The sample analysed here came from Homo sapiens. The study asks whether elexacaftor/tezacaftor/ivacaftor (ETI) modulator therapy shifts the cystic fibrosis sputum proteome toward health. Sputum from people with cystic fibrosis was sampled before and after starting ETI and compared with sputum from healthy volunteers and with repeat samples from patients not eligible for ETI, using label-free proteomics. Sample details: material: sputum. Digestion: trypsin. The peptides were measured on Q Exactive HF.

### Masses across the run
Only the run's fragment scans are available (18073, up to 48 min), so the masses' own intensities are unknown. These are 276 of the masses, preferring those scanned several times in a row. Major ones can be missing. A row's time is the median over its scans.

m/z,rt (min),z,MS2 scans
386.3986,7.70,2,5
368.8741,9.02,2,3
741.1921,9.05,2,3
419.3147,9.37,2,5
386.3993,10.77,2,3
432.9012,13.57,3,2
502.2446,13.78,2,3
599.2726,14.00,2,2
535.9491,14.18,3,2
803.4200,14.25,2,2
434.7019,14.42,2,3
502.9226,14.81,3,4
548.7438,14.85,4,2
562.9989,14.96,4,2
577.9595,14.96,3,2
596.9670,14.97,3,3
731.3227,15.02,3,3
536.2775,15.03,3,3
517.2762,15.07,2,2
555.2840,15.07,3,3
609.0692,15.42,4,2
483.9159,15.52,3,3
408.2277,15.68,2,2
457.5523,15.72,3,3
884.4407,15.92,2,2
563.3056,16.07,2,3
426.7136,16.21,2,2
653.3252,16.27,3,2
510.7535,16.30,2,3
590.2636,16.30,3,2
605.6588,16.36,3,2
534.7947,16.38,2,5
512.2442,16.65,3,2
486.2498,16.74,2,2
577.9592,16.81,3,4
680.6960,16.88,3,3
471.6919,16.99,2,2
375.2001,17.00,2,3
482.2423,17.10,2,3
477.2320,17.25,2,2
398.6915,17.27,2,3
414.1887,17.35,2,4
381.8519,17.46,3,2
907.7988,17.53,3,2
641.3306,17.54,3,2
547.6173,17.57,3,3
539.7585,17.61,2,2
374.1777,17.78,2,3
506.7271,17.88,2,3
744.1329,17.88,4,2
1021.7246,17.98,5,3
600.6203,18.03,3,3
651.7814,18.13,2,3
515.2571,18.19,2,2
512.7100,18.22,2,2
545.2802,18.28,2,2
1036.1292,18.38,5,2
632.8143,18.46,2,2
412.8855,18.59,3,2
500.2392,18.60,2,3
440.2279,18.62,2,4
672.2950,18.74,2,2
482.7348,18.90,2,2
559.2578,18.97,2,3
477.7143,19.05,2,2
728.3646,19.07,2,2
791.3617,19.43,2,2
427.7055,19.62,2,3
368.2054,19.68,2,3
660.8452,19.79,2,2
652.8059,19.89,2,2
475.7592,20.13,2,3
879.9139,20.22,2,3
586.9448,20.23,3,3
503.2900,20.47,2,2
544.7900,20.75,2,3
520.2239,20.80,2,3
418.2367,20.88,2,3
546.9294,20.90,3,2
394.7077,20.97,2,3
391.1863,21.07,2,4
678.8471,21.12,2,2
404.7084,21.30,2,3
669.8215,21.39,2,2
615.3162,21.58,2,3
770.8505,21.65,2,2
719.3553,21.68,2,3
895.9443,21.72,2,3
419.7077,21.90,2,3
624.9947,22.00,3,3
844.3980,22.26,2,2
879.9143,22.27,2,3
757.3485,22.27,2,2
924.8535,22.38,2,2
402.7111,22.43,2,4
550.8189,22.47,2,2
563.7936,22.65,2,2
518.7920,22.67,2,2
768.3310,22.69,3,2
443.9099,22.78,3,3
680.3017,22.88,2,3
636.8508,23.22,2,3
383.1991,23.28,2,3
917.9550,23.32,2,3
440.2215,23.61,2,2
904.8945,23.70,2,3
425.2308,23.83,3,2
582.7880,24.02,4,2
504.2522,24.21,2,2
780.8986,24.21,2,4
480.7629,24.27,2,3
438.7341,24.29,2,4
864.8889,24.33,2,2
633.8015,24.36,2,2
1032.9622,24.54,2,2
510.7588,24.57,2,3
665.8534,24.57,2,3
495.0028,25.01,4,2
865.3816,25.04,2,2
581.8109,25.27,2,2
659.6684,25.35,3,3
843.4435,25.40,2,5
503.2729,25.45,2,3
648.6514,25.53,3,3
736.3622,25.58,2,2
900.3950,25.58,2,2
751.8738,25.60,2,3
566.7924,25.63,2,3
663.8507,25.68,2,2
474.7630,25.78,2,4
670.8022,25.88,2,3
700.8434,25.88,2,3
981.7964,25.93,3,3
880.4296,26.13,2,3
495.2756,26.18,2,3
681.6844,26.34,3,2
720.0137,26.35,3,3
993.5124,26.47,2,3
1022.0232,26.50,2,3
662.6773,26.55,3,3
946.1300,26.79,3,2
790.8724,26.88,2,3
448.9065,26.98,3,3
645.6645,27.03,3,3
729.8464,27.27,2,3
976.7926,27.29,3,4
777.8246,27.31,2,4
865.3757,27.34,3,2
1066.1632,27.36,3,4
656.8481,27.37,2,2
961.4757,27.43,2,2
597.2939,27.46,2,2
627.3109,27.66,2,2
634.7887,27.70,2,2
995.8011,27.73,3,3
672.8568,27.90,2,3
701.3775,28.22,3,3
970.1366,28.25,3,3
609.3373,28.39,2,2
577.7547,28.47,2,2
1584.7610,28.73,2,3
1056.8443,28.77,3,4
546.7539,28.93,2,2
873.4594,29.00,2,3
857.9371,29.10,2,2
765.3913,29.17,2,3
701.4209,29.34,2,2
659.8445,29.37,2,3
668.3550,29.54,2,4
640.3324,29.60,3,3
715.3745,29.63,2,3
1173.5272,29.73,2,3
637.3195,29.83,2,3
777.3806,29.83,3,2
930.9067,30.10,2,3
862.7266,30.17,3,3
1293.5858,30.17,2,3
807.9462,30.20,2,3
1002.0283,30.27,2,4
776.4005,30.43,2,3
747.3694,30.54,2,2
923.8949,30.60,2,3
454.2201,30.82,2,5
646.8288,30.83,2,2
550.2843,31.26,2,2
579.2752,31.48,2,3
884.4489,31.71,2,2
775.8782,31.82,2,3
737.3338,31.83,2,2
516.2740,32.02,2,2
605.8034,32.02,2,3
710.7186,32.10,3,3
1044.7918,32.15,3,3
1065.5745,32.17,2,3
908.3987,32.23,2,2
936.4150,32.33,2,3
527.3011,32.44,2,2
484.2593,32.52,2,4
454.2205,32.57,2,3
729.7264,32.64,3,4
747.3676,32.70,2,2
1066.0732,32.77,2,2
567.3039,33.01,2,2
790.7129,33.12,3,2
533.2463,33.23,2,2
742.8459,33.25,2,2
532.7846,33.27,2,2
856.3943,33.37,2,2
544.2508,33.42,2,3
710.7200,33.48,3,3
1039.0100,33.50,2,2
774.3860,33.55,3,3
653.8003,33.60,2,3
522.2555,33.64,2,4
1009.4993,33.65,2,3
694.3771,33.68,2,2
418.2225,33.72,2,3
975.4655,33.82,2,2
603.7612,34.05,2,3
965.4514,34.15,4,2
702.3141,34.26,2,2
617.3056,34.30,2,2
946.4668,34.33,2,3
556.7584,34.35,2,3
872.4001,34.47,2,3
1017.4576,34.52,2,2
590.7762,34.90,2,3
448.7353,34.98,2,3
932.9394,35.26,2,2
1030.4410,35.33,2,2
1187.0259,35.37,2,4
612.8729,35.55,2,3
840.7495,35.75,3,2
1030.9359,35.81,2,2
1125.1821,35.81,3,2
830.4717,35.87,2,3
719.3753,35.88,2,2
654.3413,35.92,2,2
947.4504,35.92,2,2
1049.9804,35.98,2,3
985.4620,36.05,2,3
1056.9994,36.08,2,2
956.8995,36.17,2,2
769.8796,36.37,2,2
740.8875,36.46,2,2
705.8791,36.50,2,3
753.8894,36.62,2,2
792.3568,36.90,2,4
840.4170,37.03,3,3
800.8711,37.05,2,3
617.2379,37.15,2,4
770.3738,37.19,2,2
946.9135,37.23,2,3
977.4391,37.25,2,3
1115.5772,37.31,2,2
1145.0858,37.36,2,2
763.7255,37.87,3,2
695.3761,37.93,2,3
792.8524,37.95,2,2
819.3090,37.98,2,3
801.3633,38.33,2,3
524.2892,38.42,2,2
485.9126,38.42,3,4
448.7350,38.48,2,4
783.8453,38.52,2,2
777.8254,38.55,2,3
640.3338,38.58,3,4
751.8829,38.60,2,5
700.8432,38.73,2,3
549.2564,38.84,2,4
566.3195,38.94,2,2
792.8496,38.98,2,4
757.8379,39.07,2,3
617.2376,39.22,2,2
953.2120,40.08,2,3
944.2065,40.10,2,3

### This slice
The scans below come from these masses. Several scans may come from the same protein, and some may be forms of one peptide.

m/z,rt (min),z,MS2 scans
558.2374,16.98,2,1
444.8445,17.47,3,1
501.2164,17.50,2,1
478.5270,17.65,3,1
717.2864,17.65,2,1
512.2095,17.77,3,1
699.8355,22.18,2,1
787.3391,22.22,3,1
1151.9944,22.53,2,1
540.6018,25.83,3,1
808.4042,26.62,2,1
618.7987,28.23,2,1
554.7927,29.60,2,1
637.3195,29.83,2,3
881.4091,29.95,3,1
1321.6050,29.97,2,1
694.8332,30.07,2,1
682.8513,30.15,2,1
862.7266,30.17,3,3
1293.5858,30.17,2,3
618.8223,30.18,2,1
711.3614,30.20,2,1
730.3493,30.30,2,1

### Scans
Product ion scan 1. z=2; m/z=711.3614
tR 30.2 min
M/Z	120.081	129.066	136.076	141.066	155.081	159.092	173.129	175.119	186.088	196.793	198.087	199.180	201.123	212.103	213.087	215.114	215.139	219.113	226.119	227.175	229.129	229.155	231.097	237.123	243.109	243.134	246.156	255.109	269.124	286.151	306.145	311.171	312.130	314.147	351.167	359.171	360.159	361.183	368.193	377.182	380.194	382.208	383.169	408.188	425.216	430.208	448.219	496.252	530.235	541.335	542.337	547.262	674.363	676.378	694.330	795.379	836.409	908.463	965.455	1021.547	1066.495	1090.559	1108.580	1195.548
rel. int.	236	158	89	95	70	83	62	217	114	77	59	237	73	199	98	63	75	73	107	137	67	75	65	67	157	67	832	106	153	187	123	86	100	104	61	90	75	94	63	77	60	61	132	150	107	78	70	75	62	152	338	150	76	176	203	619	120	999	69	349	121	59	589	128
Peptide matches:
#1 GAGGASILTFWDAR, almost certain
Source protein: Alpha-amylase 1A (AMY1A, P0DUB6) (or a close relative)
Annotation:
  120.081 imm(F)
  129.066 b2
  159.092 imm(W)
  173.129 int SI-CO
  175.119 y1
  186.088 b3
  199.180 int IL-CO
  201.123 int SI
  215.114 a4
  215.139 int LT
  227.175 int IL
  229.129 y2-NH3
  243.109 b4
  246.156 y2
  286.151 a5
  314.147 b5
  361.183 y3
  383.169 b6-H2O
  496.252 b7-H2O
  530.235 y4-NH3
  547.262 y4
  694.330 y5
  795.379 y6
  908.463 y7
  1021.547 y8
  1090.559 y9-H2O
  1108.580 y9

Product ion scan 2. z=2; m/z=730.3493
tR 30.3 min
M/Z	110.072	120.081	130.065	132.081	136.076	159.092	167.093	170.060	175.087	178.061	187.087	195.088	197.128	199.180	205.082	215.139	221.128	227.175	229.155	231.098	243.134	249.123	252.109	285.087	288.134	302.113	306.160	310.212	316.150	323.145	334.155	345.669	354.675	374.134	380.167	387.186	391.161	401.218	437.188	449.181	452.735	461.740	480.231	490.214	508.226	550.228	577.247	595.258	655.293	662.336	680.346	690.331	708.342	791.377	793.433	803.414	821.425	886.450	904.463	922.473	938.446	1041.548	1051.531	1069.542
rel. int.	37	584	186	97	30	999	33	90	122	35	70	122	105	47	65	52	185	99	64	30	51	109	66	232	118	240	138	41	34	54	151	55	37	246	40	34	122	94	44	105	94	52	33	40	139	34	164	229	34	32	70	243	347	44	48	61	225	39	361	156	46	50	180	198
Peptide matches:
#1 GHGAGGASILTFWDA, almost certain
Source protein: Alpha-amylase 1A (AMY1A, P0DUB6) (or a close relative)
Annotation:
  110.072 imm(H)
  120.081 imm(F)
  159.092 imm(W)
  167.093 a2
  195.088 b2
  197.128 int LT-H2O
  199.180 int IL-CO
  205.082 y2
  215.139 int LT
  221.128 int TF-CO
  227.175 int IL
  249.123 int TF
  252.109 b3
  302.113 int WD
  306.160 int FW-CO
  323.145 b4
  334.155 int FW
  345.669 b9-H2O^2+
  354.675 b9^2+
  380.167 b5
  391.161 y3
  437.188 b6
  449.181 int FWD
  452.735 b11-H2O^2+
  461.740 b11^2+
  480.231 a7
  490.214 b7-H2O
  508.226 b7
  550.228 int TFWD
  577.247 b8-H2O
  595.258 b8
  680.346 a9
  690.331 b9-H2O
  708.342 b9
  793.433 a10
  803.414 b10-H2O
  821.425 b10
  904.463 b11-H2O
  922.473 b11
  1041.548 a12
  1051.531 b12-H2O
  1069.542 b12

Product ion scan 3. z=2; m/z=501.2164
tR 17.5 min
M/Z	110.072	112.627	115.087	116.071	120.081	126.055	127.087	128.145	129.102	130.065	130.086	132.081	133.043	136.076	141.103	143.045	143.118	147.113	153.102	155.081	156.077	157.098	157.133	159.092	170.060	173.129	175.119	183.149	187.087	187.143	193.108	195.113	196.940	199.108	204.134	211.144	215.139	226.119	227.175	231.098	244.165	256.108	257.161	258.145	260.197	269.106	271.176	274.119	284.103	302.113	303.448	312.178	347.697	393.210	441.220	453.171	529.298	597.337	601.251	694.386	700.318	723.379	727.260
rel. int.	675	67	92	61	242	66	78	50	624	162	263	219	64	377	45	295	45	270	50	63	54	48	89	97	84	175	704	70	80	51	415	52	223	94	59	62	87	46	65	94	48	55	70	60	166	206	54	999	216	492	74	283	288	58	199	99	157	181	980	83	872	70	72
Peptide matches:
#1 DWVC(cam)EHR, almost certain
Source protein: Alpha-amylase 1A (AMY1A, P0DUB6) (or a close relative)
Annotation:
  110.072 imm(H)
  133.043 imm(C(cam))
  159.092 imm(W)
  175.119 y1
  274.119 a2
  284.103 b2-H2O
  302.113 b2
  312.178 y2
  441.220 y3
  601.251 y4
  700.318 y5

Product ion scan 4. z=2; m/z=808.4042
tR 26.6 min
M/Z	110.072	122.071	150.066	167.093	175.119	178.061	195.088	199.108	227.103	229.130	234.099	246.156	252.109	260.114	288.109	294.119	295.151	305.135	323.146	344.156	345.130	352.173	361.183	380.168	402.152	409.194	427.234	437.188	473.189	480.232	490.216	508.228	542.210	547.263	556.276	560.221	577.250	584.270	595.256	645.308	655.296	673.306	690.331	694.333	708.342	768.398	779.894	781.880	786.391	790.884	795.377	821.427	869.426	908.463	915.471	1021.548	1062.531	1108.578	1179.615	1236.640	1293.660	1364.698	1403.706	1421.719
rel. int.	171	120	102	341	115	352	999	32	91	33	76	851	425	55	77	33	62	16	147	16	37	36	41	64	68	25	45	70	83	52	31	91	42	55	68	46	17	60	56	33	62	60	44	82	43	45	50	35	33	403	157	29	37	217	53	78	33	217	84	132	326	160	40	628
Against scan 2, this peptide measures about 156.11 Da heavier. Shared peaks include scan 2's b3, b4, b5, b6, b7, b8, b9 and b10. Moved by the same mass: scan 2's y2 to 361.183 (y3 here), y3 to 547.263 (y4 here).
Peptide matches:
#1 GHGAGGASILTFWDAR, almost certain
Source protein: Alpha-amylase 1A (AMY1A, P0DUB6) (or a close relative)
Annotation:
  110.072 imm(H)
  167.093 a2
  175.119 y1
  195.088 b2
  229.130 y2-NH3
  234.099 b3-H2O
  246.156 y2
  252.109 b3
  295.151 a4
  305.135 b4-H2O
  323.146 b4
  344.156 y3-NH3
  352.173 a5
  361.183 y3
  380.168 b5
  409.194 a6
  437.188 b6
  480.232 a7
  490.216 b7-H2O
  508.228 b7
  547.263 y4
  577.250 b8-H2O
  595.256 b8
  690.331 b9-H2O
  694.333 y5
  708.342 b9
  779.894 y15^2+
  795.377 y6
  821.427 b10
  908.463 y7
  1021.548 y8
  1108.578 y9
  1179.615 y10
  1236.640 y11
  1293.660 y12
  1364.698 y13
  1403.706 y14-H2O
  1421.719 y14

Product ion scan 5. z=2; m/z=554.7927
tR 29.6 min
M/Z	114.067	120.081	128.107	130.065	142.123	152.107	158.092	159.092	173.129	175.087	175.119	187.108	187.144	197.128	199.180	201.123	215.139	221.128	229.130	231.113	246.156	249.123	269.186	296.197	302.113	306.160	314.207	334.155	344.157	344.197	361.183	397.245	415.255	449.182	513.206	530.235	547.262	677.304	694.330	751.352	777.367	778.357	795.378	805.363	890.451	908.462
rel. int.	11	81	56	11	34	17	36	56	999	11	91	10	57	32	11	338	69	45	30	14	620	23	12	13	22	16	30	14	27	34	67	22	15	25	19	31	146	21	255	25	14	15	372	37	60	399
Compared with scan 1, the neutral mass is about 313.14 Da lighter. Shared peaks include scan 1's y1, y2, y3, y4, y5, y6 and y7.
Peptide matches:
#1 SILTFWDAR, almost certain
Source protein: Alpha-amylase 1A (AMY1A, P0DUB6) (or a close relative)
Annotation:
  120.081 imm(F)
  158.092 y1-NH3
  159.092 imm(W)
  173.129 a2
  175.119 y1
  187.144 int LT-CO
  197.128 int LT-H2O
  201.123 b2
  215.139 int LT
  221.128 int TF-CO
  229.130 y2-NH3
  231.113 int TF-H2O
  246.156 y2
  249.123 int TF
  296.197 b3-H2O
  302.113 int WD
  306.160 int FW-CO
  314.207 b3
  334.155 int FW
  344.157 y3-NH3
  361.183 y3
  397.245 b4-H2O
  415.255 b4
  449.182 int FWD
  530.235 y4-NH3
  547.262 y4
  677.304 y5-NH3
  694.330 y5
  777.367 y6-H2O
  778.357 y6-NH3
  795.378 y6
  890.451 y7-H2O
  908.462 y7

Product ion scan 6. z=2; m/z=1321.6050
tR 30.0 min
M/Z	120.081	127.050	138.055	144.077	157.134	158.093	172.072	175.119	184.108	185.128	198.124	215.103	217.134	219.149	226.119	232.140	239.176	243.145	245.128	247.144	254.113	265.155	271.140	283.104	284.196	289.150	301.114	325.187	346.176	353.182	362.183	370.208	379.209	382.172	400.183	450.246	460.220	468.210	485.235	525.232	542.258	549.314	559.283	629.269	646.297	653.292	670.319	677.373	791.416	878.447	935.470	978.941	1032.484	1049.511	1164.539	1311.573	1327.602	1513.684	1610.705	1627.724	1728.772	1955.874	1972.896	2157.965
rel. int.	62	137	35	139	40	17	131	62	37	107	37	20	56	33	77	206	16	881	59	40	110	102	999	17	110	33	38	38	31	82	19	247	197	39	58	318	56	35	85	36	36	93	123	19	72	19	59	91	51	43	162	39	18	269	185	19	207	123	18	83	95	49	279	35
Peptide matches:
#1 (cam)-NVVDGQPFTNWYDNGSNQVAFGR, more likely than not
Source protein: Alpha-amylase 1A (AMY1A, P0DUB6) (or a close relative), if the peptide is right
Annotation:
  120.081 imm(F)
  144.077 a1
  158.093 y1-NH3
  172.072 b1
  175.119 y1
  198.124 int QP-CO
  215.103 int VD
  217.134 int PF-CO
  226.119 int QP
  232.140 y2
  243.145 a2
  245.128 int PF
  254.113 b2-NH3
  271.140 b2
  301.114 int DGQ
  346.176 int PFT
  353.182 b3-NH3
  362.183 y3-NH3
  370.208 b3
  379.209 y3
  400.183 int VDGQ
  450.246 y4
  460.220 int PFTN
  468.210 b4-NH3
  485.235 b4
  525.232 b5-NH3
  542.258 b5
  549.314 y5
  646.297 int PFTNW
  653.292 b6-NH3
  670.319 b6
  677.373 y6
  791.416 y7
  878.447 y8
  935.470 y9
  1032.484 y10-NH3
  1049.511 y10
  1164.539 y11
  1327.602 y12
  1513.684 y13
  1610.705 y14-NH3
  1627.724 y14
  1728.772 y15
  1955.874 y17-NH3
  1972.896 y17
  2157.965 y19

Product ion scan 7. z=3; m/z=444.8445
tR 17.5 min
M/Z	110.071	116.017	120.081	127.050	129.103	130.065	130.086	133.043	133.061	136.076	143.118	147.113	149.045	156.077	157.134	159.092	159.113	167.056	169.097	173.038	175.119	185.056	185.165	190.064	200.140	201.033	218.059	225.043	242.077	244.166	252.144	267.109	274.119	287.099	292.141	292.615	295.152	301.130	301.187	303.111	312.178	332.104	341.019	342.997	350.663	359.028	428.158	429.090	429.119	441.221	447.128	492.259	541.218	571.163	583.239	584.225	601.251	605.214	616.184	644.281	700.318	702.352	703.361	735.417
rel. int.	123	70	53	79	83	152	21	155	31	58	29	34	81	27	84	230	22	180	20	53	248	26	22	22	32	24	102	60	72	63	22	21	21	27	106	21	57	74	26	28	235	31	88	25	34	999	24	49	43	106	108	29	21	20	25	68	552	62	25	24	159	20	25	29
Against scan 3, this peptide measures about 331.09 Da heavier. Shared peaks include scan 3's y1, y2, y3, y4 and y5.
Peptide matches:
#1 C(cam)GNDWVC(cam)EHR, almost certain
Source protein: Alpha-amylase 1A (AMY1A, P0DUB6) (or a close relative)
Annotation:
  110.071 imm(H)
  133.043 a1
  159.092 imm(W)
  175.119 y1
  190.064 a2
  218.059 b2
  267.109 int EH
  287.099 int GND
  292.615 y4-NH3^2+
  295.152 y2-NH3
  301.130 y4^2+
  312.178 y2
  332.104 b3
  350.663 y5^2+
  429.119 b4-H2O
  441.221 y3
  447.128 b4
  583.239 y4-H2O
  584.225 y4-NH3
  601.251 y4
  616.184 b5-NH3
  700.318 y5

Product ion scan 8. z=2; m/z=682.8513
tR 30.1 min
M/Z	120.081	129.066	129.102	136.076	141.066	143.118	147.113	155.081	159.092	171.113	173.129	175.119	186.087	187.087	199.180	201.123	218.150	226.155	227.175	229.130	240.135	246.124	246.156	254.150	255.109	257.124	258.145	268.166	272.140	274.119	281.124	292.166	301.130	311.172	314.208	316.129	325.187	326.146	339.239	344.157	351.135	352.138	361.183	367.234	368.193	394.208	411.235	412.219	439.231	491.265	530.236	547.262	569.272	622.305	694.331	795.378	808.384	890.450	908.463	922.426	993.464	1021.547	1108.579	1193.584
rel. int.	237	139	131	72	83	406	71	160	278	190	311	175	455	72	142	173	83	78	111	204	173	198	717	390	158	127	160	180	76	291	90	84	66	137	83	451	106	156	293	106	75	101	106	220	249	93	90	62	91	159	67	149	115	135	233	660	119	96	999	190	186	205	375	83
Relative to scan 1, this peptide measures about 57.02 Da lighter. The peaks in common include scan 1's y2, y3, y4, y5, y6, y7, y8 and y9. Moved by the same mass: scan 1's b3 to 129.066 (b2 here), b4 to 186.087 (b3 here), b5 to 257.124 (b4 here).
Peptide matches:
#1 AGGASILTFWDAR, almost certain
Source protein: Alpha-amylase 1A (AMY1A, P0DUB6) (or a close relative)
Annotation:
  120.081 imm(F)
  129.066 b2
  159.092 imm(W)
  173.129 int SI-CO
  175.119 y1
  186.087 b3
  199.180 int IL-CO
  201.123 int SI
  227.175 int IL
  229.130 y2-NH3
  246.156 y2
  257.124 b4
  314.208 int SIL
  326.146 b5-H2O
  344.157 b5
  361.183 y3
  439.231 b6-H2O
  530.236 y4-NH3
  547.262 y4
  694.331 y5
  795.378 y6
  890.450 y7-H2O
  908.463 y7
  1021.547 y8
  1108.579 y9

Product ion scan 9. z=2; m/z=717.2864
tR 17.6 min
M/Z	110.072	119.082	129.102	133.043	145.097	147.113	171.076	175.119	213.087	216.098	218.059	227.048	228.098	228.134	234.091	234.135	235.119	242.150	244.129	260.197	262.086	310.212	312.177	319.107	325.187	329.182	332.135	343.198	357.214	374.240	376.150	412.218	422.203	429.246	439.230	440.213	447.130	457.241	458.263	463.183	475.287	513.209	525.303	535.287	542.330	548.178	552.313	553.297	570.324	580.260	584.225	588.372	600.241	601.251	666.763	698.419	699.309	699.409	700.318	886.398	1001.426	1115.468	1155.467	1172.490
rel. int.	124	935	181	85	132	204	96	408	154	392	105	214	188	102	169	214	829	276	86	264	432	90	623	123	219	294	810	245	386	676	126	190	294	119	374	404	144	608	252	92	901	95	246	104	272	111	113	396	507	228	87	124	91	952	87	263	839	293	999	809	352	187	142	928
Compared with scan 7, this peptide measures about 101.05 Da heavier. Shared peaks include that scan's y1, y2, y4 and y5. Shifted by that mass: scan 7's b2 to 319.107 (b3 here), b4 to 548.178 (b5 here).
Peptide matches:
#1 TC(cam)GNDWVC(cam)EHR, almost certain
Source protein: Alpha-amylase 1A (AMY1A, P0DUB6) (or a close relative)
Annotation:
  110.072 imm(H)
  133.043 imm(C(cam))
  175.119 y1
  234.091 a2
  262.086 b2
  312.177 y2
  319.107 b3
  447.130 int C(cam)GND
  548.178 b5
  584.225 y4-NH3
  601.251 y4
  666.763 y10^2+
  700.318 y5
  886.398 y6
  1001.426 y7
  1115.468 y8
  1155.467 y9-NH3
  1172.490 y9

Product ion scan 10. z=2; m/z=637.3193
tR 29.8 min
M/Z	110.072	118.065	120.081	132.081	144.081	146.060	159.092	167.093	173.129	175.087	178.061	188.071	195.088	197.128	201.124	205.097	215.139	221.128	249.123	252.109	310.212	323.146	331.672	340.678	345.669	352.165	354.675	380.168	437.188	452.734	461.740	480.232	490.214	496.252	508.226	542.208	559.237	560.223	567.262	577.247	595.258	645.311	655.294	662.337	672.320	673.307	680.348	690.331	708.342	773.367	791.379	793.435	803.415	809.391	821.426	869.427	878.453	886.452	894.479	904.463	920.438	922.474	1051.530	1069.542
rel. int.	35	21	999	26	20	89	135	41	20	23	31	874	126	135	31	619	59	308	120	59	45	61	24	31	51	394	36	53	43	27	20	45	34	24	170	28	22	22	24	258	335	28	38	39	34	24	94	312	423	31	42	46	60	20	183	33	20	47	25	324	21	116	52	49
Compared with scan 2, the neutral mass is about 186.06 Da lighter. Recurring here: scan 2's b7, b8, b9, b9^2+, b10, b11, b11^2+ and b12. Moved by the same mass: that scan's y3 to 205.097 (y1 here).
Peptide matches:
#1 GHGAGGASILTFW, almost certain
Source protein: Alpha-amylase 1A (AMY1A, P0DUB6) (or a close relative)
Annotation:
  110.072 imm(H)
  120.081 imm(F)
  159.092 imm(W)
  167.093 a2
  173.129 int SI-CO
  195.088 b2
  197.128 int LT-H2O
  201.124 int SI
  205.097 y1
  215.139 int LT
  221.128 int TF-CO
  249.123 int TF
  252.109 b3
  323.146 b4
  345.669 b9-H2O^2+
  352.165 y2
  354.675 b9^2+
  380.168 b5
  437.188 b6
  452.734 b11-H2O^2+
  461.740 b11^2+
  480.232 a7
  490.214 b7-H2O
  508.226 b7
  567.262 a8
  577.247 b8-H2O
  595.258 b8
  680.348 a9
  690.331 b9-H2O
  708.342 b9
  793.435 a10
  803.415 b10-H2O
  821.426 b10
  894.479 y8
  904.463 b11-H2O
  922.474 b11
  1051.530 b12-H2O
  1069.542 b12

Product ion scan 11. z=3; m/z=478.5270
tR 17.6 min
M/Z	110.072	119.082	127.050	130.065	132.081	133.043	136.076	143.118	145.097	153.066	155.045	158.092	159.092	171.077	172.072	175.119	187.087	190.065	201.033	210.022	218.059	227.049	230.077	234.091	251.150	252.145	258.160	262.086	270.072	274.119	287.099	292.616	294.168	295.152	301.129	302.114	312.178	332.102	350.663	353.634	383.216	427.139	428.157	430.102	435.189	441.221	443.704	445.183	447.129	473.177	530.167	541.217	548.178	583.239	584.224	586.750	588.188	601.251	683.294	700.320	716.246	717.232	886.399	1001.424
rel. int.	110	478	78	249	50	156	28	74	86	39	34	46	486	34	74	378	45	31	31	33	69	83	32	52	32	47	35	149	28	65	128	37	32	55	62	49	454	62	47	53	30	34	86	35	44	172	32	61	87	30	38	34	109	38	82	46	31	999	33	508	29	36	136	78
Same neutral mass as scan 9, at another charge and at about the same time. Shared peaks include that scan's b2, b5, y1, y2, y4, y5, y6 and y7.
Peptide matches:
#1 TC(cam)GNDWVC(cam)EHR, almost certain
Source protein: Alpha-amylase 1A (AMY1A, P0DUB6) (or a close relative)
Annotation:
  110.072 imm(H)
  133.043 imm(C(cam))
  158.092 y1-NH3
  159.092 imm(W)
  172.072 int GN
  175.119 y1
  190.065 int C(cam)G-CO
  218.059 int C(cam)G
  230.077 int ND
  234.091 a2
  262.086 b2
  274.119 int DW-CO
  287.099 int GND
  292.616 y4-NH3^2+
  294.168 y2-H2O
  295.152 y2-NH3
  301.129 y4^2+
  302.114 int DW
  312.178 y2
  332.102 int C(cam)GN
  350.663 y5^2+
  427.139 int C(cam)EH
  435.189 y6-NH3^2+
  441.221 y3
  443.704 y6^2+
  447.129 int C(cam)GND
  473.177 int GNDW
  530.167 b5-H2O
  548.178 b5
  583.239 y4-H2O
  584.224 y4-NH3
  586.750 y9^2+
  601.251 y4
  683.294 y5-NH3
  700.320 y5
  716.246 b6-H2O
  717.232 b6-NH3
  886.399 y6
  1001.424 y7

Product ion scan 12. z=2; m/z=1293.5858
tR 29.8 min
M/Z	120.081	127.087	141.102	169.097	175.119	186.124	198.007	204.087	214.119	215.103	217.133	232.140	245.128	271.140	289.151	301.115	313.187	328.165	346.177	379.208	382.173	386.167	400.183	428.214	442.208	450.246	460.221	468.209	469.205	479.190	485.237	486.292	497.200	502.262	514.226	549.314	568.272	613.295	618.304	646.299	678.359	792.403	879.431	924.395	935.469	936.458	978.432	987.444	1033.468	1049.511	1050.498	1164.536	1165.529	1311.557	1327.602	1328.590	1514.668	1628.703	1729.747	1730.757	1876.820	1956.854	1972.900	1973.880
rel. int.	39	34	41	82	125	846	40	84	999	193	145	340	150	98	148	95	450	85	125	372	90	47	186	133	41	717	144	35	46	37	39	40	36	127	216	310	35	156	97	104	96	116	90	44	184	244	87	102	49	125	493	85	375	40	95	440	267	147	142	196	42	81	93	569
Peptide matches:
#1 NVVDGQPFTNWYDNGSNQ(deam)VAFGR, almost certain
Source protein: Alpha-amylase 1A (AMY1A, P0DUB6) (or a close relative)
Annotation:
  120.081 imm(F)
  175.119 y1
  186.124 a2
  214.119 b2
  215.103 int VD
  217.133 int PF-CO
  232.140 y2
  245.128 int PF
  301.115 int DGQ
  313.187 b3
  328.165 int PFT-H2O
  346.177 int PFT
  379.208 y3
  400.183 int VDGQ
  428.214 b4
  450.246 y4
  460.221 int PFTN
  468.209 b5-NH3
  485.237 b5
  549.314 y5
  613.295 b6
  646.299 int PFTNW
  678.359 y6
  792.403 y7
  879.431 y8
  936.458 y9
  978.432 y17-H2O^2+
  987.444 y17^2+
  1033.468 y10-NH3
  1050.498 y10
  1165.529 y11
  1311.557 y12-NH3
  1328.590 y12
  1514.668 y13
  1628.703 y14
  1729.747 y15
  1730.757 y15 iso1
  1876.820 y16
  1956.854 y17-NH3
  1973.880 y17

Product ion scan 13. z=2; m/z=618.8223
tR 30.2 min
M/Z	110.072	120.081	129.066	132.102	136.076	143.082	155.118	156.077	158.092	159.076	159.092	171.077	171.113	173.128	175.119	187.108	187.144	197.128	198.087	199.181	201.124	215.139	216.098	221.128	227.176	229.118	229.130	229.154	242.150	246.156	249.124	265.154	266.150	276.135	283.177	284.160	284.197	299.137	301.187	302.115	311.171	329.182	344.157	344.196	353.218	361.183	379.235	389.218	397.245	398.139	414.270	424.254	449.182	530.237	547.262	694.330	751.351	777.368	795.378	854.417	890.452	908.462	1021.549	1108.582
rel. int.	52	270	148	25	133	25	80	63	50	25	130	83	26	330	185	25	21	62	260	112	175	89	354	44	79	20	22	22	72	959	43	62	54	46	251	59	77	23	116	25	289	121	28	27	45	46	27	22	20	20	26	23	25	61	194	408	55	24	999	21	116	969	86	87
Compared with scan 8, the neutral mass is about 128.06 Da lighter. Shared peaks include that scan's y2, y3, y4, y5, y6, y7, y8 and y9. Moved by the same mass: that scan's b4 to 129.066 (b2 here), b5 to 216.098 (b3 here).
Peptide matches:
#1 GASILTFWDAR, almost certain
Source protein: Alpha-amylase 1A (AMY1A, P0DUB6) (or a close relative)
Annotation:
  120.081 imm(F)
  129.066 b2
  158.092 y1-NH3
  159.076 int AS
  159.092 imm(W)
  173.128 int SI-CO
  175.119 y1
  187.144 int LT-CO
  197.128 int LT-H2O
  198.087 b3-H2O
  199.181 int IL-CO
  201.124 int SI
  215.139 int LT
  216.098 b3
  221.128 int TF-CO
  227.176 int IL
  229.130 y2-NH3
  246.156 y2
  249.124 int TF
  301.187 a4
  302.115 int WD
  311.171 b4-H2O
  329.182 b4
  344.157 y3-NH3
  361.183 y3
  424.254 b5-H2O
  449.182 int FWD
  530.237 y4-NH3
  547.262 y4
  694.330 y5
  777.368 y6-H2O
  795.378 y6
  890.452 y7-H2O
  908.462 y7
  1021.549 y8
  1108.582 y9

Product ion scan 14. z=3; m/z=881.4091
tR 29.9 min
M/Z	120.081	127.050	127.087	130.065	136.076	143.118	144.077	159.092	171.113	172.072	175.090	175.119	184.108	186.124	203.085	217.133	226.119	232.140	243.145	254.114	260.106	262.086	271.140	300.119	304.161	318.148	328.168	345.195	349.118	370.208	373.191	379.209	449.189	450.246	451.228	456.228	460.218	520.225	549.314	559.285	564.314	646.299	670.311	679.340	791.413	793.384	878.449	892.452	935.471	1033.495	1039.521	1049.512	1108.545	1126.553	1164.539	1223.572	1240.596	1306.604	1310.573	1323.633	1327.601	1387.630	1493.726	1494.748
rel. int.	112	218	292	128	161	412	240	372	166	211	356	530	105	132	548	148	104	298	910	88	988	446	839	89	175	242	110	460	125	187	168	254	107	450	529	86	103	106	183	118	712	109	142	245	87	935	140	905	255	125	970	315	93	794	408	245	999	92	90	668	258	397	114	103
Relative to scan 12, the neutral mass is about 56.05 Da heavier. The peaks in common include scan 12's y1, y2, y3, y4 and y5. Shifted by that mass: that scan's y8 to 935.471 (y9 here).
Peptide matches:
#1 (cam)-NVVDGQPFTNWYDNGSNQVAFGR, highly likely
Source protein: Alpha-amylase 1A (AMY1A, P0DUB6) (or a close relative)
Annotation:
  120.081 imm(F)
  136.076 imm(Y)
  144.077 a1
  159.092 imm(W)
  172.072 b1
  175.119 y1
  232.140 y2
  243.145 a2
  254.114 b2-NH3
  271.140 b2
  370.208 b3
  379.209 y3
  450.246 y4
  460.218 int PFTN
  549.314 y5
  646.299 int PFTNW
  670.311 b6
  791.413 y7
  878.449 y8
  935.471 y9
  1049.512 y10
  1164.539 y11
  1310.573 y12-NH3
  1327.601 y12

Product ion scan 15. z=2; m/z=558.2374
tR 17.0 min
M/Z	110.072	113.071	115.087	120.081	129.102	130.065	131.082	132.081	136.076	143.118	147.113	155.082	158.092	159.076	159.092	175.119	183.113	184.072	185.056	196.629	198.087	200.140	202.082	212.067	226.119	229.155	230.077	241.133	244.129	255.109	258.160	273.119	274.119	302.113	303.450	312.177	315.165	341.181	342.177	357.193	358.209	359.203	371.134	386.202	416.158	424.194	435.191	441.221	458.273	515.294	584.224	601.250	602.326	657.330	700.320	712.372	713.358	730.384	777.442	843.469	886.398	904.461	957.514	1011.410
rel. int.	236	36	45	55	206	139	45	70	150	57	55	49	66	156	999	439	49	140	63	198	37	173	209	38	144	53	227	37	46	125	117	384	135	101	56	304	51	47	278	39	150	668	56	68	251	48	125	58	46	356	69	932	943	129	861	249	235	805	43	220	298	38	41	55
Against scan 3, the neutral mass is about 114.04 Da heavier. The peaks in common include scan 3's y1, y2, y3, y4 and y5. Shifted by that mass: that scan's b2 to 416.158 (b3 here).
Peptide matches:
#1 NDWVC(cam)EHR, almost certain
Source protein: Alpha-amylase 1A (AMY1A, P0DUB6) (or a close relative)
Annotation:
  110.072 imm(H)
  158.092 y1-NH3
  159.092 imm(W)
  175.119 y1
  202.082 a2
  212.067 b2-H2O
  230.077 b2
  274.119 int DW-CO
  302.113 int DW
  312.177 y2
  416.158 b3
  424.194 y3-NH3
  435.191 y6-NH3^2+
  441.221 y3
  584.224 y4-NH3
  601.250 y4
  700.320 y5
  886.398 y6

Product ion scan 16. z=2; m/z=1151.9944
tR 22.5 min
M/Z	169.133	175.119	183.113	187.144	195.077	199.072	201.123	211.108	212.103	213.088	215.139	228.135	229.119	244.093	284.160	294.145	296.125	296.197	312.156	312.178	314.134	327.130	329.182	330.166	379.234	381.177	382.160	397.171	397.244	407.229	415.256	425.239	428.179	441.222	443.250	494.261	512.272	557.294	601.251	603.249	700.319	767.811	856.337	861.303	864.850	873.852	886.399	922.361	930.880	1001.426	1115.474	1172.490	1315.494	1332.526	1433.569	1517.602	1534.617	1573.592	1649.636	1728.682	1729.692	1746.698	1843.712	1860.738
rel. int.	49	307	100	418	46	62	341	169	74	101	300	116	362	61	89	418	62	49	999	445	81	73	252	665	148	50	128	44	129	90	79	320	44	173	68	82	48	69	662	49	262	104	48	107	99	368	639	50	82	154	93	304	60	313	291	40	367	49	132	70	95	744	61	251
Against scan 11, this peptide measures about 869.42 Da heavier. Recurring here: that scan's y1, y2, y3, y4, y5, y6 and y7.
Peptide matches:
#1 EVTINPDTTC(cam)GNDWVC(cam)EHR, almost certain
Source protein: Alpha-amylase 1A (AMY1A, P0DUB6) (or a close relative)
Annotation:
  175.119 y1
  187.144 int TI-CO
  201.123 a2
  211.108 b2-H2O
  212.103 int NP
  213.088 int PD
  215.139 int TI
  228.135 int IN
  229.119 b2
  296.125 int PDT-H2O
  312.156 b3-H2O
  312.178 y2
  314.134 int PDT
  327.130 int NPD
  329.182 int TIN
  330.166 b3
  415.256 a4
  425.239 b4-H2O
  428.179 int NPDT
  441.222 y3
  443.250 b4
  557.294 b5
  601.251 y4
  700.319 y5
  767.811 y12^2+
  864.850 y14-H2O^2+
  873.852 y14^2+
  886.399 y6
  922.361 y15-NH3^2+
  930.880 y15^2+
  1001.426 y7
  1115.474 y8
  1172.490 y9
  1315.494 y10-NH3
  1332.526 y10
  1433.569 y11
  1517.602 y12-NH3
  1534.617 y12
  1649.636 y13
  1728.682 y14-H2O
  1729.692 y14-H2O iso1
  1746.698 y14
  1843.712 y15-NH3
  1860.738 y15

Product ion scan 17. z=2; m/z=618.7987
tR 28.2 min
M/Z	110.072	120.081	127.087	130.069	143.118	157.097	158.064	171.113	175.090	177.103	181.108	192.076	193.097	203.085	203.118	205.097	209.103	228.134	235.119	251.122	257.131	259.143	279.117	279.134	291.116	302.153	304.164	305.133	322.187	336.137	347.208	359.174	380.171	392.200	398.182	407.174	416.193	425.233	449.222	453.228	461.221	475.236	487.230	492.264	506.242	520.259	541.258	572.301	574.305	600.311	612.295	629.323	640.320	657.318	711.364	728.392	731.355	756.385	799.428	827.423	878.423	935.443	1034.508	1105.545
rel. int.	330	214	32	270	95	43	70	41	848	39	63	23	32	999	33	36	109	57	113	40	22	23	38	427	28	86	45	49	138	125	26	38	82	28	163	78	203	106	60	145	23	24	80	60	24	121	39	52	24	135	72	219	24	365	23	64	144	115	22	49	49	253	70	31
Peptide matches:
#1 MAVGFMLAHPY, almost certain
Source protein: Alpha-amylase 1A (AMY1A, P0DUB6) (or a close relative)
Annotation:
  110.072 imm(H)
  120.081 imm(F)
  143.118 int AV-CO
  157.097 int VG
  171.113 int AV
  175.090 a2
  177.103 int GF-CO
  181.108 int AH-CO
  203.085 b2
  205.097 int GF
  209.103 int AH
  228.134 int AVG
  235.119 int HP
  251.122 int FM-CO
  279.117 int FM
  279.134 y2
  302.153 b3
  304.164 int VGF
  322.187 int LAH
  336.137 int GFM
  359.174 b4
  392.200 int FML
  398.182 y3-H2O
  416.193 y3
  449.222 int GFML
  453.228 int MLAH
  487.230 y4
  506.242 b5
  600.311 y5
  731.355 y6
  878.423 y7
  935.443 y8
  1034.508 y9
  1105.545 y10

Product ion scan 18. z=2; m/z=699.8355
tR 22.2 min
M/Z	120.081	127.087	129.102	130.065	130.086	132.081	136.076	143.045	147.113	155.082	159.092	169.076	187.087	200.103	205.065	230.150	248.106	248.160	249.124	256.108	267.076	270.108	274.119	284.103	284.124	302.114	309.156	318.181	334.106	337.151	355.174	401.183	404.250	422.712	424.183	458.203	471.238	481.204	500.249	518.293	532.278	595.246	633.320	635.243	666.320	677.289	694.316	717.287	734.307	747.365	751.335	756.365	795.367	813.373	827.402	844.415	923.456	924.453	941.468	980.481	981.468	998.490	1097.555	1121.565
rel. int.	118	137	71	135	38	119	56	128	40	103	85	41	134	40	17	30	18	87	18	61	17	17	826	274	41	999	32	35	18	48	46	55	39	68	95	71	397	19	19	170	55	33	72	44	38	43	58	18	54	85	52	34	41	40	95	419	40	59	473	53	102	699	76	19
Peptide matches:
#1 DWVGPPNDNGVTK, almost certain
Source protein: Alpha-amylase 1A (AMY1A, P0DUB6)
Annotation:
  127.087 int GP-CO
  129.102 y1-H2O
  130.086 y1-NH3
  147.113 y1
  155.082 int GP
  159.092 imm(W)
  230.150 y2-H2O
  248.160 y2
  274.119 a2
  284.103 b2-H2O
  302.114 b2
  309.156 int PPN
  401.183 b3
  404.250 y4
  422.712 y8^2+
  424.183 int PPND
  458.203 b4
  471.238 y9^2+
  518.293 y5
  595.246 int PPNDNG
  633.320 y6
  747.365 y7
  844.415 y8
  923.456 y9-H2O
  941.468 y9
  980.481 y10-H2O
  981.468 y10-NH3
  998.490 y10
  1097.555 y11

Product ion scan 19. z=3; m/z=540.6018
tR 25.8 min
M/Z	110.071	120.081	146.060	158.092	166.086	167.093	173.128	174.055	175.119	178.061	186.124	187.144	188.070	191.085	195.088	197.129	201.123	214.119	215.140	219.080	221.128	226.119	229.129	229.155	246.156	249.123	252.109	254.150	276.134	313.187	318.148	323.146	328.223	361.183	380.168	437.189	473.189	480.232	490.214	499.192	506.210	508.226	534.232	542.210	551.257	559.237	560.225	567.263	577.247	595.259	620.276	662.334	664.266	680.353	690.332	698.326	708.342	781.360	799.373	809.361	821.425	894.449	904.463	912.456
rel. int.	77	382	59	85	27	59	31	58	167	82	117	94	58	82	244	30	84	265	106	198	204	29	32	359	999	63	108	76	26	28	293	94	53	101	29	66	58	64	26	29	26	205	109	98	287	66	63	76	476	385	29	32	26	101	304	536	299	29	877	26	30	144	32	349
Compared with scan 4, the neutral mass is about 3.99 Da heavier. The peaks in common include that scan's b6, b7, b8, b9, b10, y1, y2 and y3. Shifted by that mass: scan 4's y4 to 551.257, y5 to 698.326, y6 to 799.373, y7 to 912.456.
Peptide matches:
#1 GHGAGGASILTFW(kyn)DAR, highly likely
Source protein: Alpha-amylase 1A (AMY1A, P0DUB6) (or a close relative)
Annotation:
  110.071 imm(H)
  120.081 imm(F)
  158.092 y1-NH3
  167.093 a2
  173.128 int SI-CO
  175.119 y1
  187.144 int LT-CO
  195.088 b2
  197.129 int LT-H2O
  201.123 int SI
  215.140 int LT
  221.128 int TF-CO
  229.129 y2-NH3
  246.156 y2
  249.123 int TF
  252.109 b3
  276.134 y4^2+
  323.146 b4
  328.223 int ILT
  361.183 y3
  380.168 b5
  437.189 b6
  480.232 a7
  490.214 b7-H2O
  508.226 b7
  534.232 y4-NH3
  551.257 y4
  567.263 a8
  577.247 b8-H2O
  595.259 b8
  690.332 b9-H2O
  698.326 y5
  708.342 b9
  781.360 y6-H2O
  799.373 y6
  821.425 b10
  894.449 y7-H2O
  904.463 b11-H2O
  912.456 y7

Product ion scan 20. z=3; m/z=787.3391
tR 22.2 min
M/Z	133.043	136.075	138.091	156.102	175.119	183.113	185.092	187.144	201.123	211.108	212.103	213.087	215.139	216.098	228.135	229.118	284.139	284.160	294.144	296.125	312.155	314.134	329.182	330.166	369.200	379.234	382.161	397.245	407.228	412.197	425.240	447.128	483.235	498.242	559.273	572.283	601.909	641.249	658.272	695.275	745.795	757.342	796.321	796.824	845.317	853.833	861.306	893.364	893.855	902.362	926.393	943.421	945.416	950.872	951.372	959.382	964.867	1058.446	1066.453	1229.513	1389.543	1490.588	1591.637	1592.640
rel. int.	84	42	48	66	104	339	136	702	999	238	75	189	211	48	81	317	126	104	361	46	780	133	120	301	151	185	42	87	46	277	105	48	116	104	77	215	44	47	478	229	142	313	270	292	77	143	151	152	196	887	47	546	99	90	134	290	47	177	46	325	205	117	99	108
Against scan 16, the neutral mass is about 57.02 Da heavier. The peaks in common include that scan's b2, b3 and y1. Moved by the same mass: scan 16's y2 to 369.200, y3 to 498.242, y4 to 658.272, y5 to 757.342, y6 to 943.421.
Peptide matches:
#1 EVTINPDTTC(cam)GNDWVC(cam)EH(cam)R, highly likely
Source protein: Alpha-amylase 1A (AMY1A, P0DUB6) (or a close relative)
Annotation:
  133.043 imm(C(cam))
  175.119 y1
  185.092 int PD-CO
  187.144 int TI-CO
  201.123 a2
  211.108 b2-H2O
  212.103 int NP
  213.087 int PD
  215.139 int TI
  228.135 int IN
  229.118 b2
  296.125 int PDT-H2O
  312.155 b3-H2O
  314.134 int PDT
  329.182 int TIN
  330.166 b3
  369.200 y2
  425.240 b4-H2O
  447.128 int C(cam)GND
  498.242 y3
  641.249 y4-NH3
  658.272 y4
  695.275 y10^2+
  745.795 y11^2+
  757.342 y5
  796.321 y12^2+
  796.824 y12^2+ iso1
  845.317 y13-NH3^2+
  853.833 y13^2+
  893.364 y14-H2O^2+
  893.855 y14-NH3^2+
  902.362 y14^2+
  926.393 y6-NH3
  943.421 y6
  950.872 y15-NH3^2+
  951.372 y15-NH3^2+ iso1
  959.382 y15^2+
  1058.446 y7
  1066.453 y17^2+
  1229.513 y9
  1389.543 y10
  1490.588 y11
  1591.637 y12
  1592.640 y12 iso1

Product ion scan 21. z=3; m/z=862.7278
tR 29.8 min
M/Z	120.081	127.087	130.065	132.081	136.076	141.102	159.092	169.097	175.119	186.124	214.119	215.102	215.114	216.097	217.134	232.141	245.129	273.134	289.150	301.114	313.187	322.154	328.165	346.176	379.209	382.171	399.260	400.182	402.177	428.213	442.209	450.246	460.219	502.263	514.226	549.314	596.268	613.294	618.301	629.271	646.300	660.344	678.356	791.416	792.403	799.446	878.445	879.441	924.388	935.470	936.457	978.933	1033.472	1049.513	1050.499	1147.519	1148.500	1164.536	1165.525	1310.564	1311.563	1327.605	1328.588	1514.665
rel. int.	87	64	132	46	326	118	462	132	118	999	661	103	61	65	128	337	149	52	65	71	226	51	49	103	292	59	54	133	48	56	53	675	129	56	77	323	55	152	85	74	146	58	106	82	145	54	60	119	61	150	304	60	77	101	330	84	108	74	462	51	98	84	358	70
Same neutral mass as scan 12, in a different charge state and at about the same time. Recurring here: scan 12's y5, y6, y7, y9, y10, y11, y12 and y13.
Peptide matches:
#1 NVVDGQPFTNWYDNGSNQ(deam)VAFGR, more likely than not
#2 NVVDGQPFTNWYDN(deam)GSNQVAFGR, less likely
Source protein: Alpha-amylase 1A (AMY1A, P0DUB6) (or a close relative)
Annotation for the first candidate:
  120.081 imm(F)
  136.076 imm(Y)
  159.092 imm(W)
  175.119 y1
  186.124 a2
  214.119 b2
  215.102 int VD
  215.114 y2-NH3
  216.097 int TN
  217.134 int PF-CO
  232.141 y2
  245.129 int PF
  301.114 int DGQ
  313.187 b3
  328.165 int PFT-H2O
  346.176 int PFT
  379.209 y3
  400.182 int VDGQ
  402.177 int TNW
  428.213 b4
  450.246 y4
  460.219 y9-NH3^2+
  549.314 y5
  596.268 b6-NH3
  613.294 b6
  646.300 int PFTNW
  678.356 y6
  792.403 y7
  936.457 y9
  978.933 y17-NH3^2+
  1033.472 y10-NH3
  1050.499 y10
  1147.519 y11-H2O
  1148.500 y11-NH3
  1165.525 y11
  1310.564 y12-H2O
  1311.563 y12-NH3
  1328.588 y12
  1514.665 y13

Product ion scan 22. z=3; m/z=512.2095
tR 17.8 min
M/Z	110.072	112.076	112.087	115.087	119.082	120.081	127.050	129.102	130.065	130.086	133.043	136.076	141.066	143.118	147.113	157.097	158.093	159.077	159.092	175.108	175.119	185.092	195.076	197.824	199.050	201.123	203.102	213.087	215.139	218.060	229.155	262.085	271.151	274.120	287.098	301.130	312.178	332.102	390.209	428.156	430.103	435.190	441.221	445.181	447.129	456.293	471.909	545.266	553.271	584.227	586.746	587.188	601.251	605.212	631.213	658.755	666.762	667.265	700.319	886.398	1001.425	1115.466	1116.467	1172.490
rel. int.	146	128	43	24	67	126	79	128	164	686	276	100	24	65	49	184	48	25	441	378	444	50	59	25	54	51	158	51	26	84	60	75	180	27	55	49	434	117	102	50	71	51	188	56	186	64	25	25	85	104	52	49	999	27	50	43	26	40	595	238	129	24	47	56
Compared with scan 11, the neutral mass is about 101.05 Da heavier. Recurring here: that scan's y2, y3, y4, y4^2+, y5, y6, y7 and y9^2+.
Peptide matches:
#1 TTC(cam)GNDWVC(cam)EHR, almost certain
Source protein: Alpha-amylase 1A (AMY1A, P0DUB6) (or a close relative)
Annotation:
  110.072 imm(H)
  112.087 imm(R-NH3)
  133.043 imm(C(cam))
  158.093 y1-NH3
  159.092 imm(W)
  175.108 a2
  175.119 y1
  185.092 b2-H2O
  203.102 b2
  218.060 int C(cam)G
  262.085 int TC(cam)
  287.098 int GND
  301.130 y4^2+
  312.178 y2
  332.102 int C(cam)GN
  435.190 y6-NH3^2+
  441.221 y3
  447.129 int C(cam)GND
  584.227 y4-NH3
  586.746 y9^2+
  601.251 y4
  631.213 b6-H2O
  666.762 y10^2+
  667.265 y10^2+ iso1
  700.319 y5
  886.398 y6
  1001.425 y7
  1115.466 y8
  1172.490 y9

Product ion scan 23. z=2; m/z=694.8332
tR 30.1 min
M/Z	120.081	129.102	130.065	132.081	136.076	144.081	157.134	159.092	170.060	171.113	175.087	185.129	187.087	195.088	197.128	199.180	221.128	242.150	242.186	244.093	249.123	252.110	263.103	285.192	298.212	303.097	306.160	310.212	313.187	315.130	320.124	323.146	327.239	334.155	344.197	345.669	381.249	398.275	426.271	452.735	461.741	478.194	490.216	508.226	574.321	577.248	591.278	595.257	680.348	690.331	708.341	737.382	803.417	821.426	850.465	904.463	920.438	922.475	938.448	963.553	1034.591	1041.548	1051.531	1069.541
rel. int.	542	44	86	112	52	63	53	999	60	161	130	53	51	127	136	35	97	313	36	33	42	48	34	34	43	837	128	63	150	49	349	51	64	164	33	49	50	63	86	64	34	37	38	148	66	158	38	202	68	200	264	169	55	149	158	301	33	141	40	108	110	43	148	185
Against scan 2, the neutral mass is about 71.03 Da lighter. Shared peaks include that scan's b4, b7, b8, b9, b10, b11, b11^2+ and b12. Shifted by that mass: that scan's y3 to 320.124 (y2 here).
Peptide matches:
#1 GHGAGGASILTFWD, almost certain
Source protein: Alpha-amylase 1A (AMY1A, P0DUB6) (or a close relative)
Annotation:
  120.081 imm(F)
  159.092 imm(W)
  195.088 b2
  221.128 int TF-CO
  249.123 int TF
  252.110 b3
  306.160 int FW-CO
  320.124 y2
  323.146 b4
  334.155 int FW
  345.669 b9-H2O^2+
  452.735 b11-H2O^2+
  461.741 b11^2+
  490.216 b7-H2O
  508.226 b7
  577.248 b8-H2O
  595.257 b8
  680.348 a9
  690.331 b9-H2O
  708.341 b9
  803.417 b10-H2O
  821.426 b10
  904.463 b11-H2O
  922.475 b11
  1041.548 a12
  1051.531 b12-H2O
  1069.541 b12

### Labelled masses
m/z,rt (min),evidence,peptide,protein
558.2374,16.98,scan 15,NDWVC(cam)EHR,AMY1A (or a close relative)
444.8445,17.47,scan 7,C(cam)GNDWVC(cam)EHR,AMY1A (or a close relative)
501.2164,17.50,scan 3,DWVC(cam)EHR,AMY1A (or a close relative)
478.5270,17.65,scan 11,TC(cam)GNDWVC(cam)EHR,AMY1A (or a close relative)
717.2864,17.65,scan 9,TC(cam)GNDWVC(cam)EHR,AMY1A (or a close relative)
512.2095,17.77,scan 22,TTC(cam)GNDWVC(cam)EHR,AMY1A (or a close relative)
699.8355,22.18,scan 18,DWVGPPNDNGVTK,AMY1A
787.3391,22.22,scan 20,EVTINPDTTC(cam)GNDWVC(cam)EH(cam)R,AMY1A (or a close relative)
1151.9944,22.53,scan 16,EVTINPDTTC(cam)GNDWVC(cam)EHR,AMY1A (or a close relative)
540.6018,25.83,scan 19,GHGAGGASILTFW(kyn)DAR,AMY1A (or a close relative)
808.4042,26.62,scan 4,GHGAGGASILTFWDAR,AMY1A (or a close relative)
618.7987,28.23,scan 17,MAVGFMLAHPY,AMY1A (or a close relative)
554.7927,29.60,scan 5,SILTFWDAR,AMY1A (or a close relative)
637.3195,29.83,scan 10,GHGAGGASILTFW,AMY1A (or a close relative)
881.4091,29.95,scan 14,(cam)-NVVDGQPFTNWYDNGSNQVAFGR,AMY1A (or a close relative)
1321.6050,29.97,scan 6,(cam)-NVVDGQPFTNWYDNGSNQVAFGR (uncertain),"AMY1A (or a close relative), if the peptide is right"
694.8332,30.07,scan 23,GHGAGGASILTFWD,AMY1A (or a close relative)
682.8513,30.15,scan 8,AGGASILTFWDAR,AMY1A (or a close relative)
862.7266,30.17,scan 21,NVVDGQPFTNWYDNGSNQ(deam)VAFGR (site uncertain),AMY1A (or a close relative)
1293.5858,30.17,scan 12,NVVDGQPFTNWYDNGSNQ(deam)VAFGR,AMY1A (or a close relative)
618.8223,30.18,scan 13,GASILTFWDAR,AMY1A (or a close relative)
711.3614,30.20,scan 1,GAGGASILTFWDAR,AMY1A (or a close relative)
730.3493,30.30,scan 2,GHGAGGASILTFWDA,AMY1A (or a close relative)

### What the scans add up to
- Scans 1, 2, 3, 4, 5, 7, 8, 9, 10, 11, 12, 13, 14, 15, 16, 17, 18, 19, 20, 21, 22 and 23: 17 peptides of Alpha-amylase 1A (AMY1A, P0DUB6). These scans cover residues 319-334, 338-348, 371-402 and 414-436 of its 511 residues. 16 of the peptides could also come from a close relative. Scan 6 may belong here too.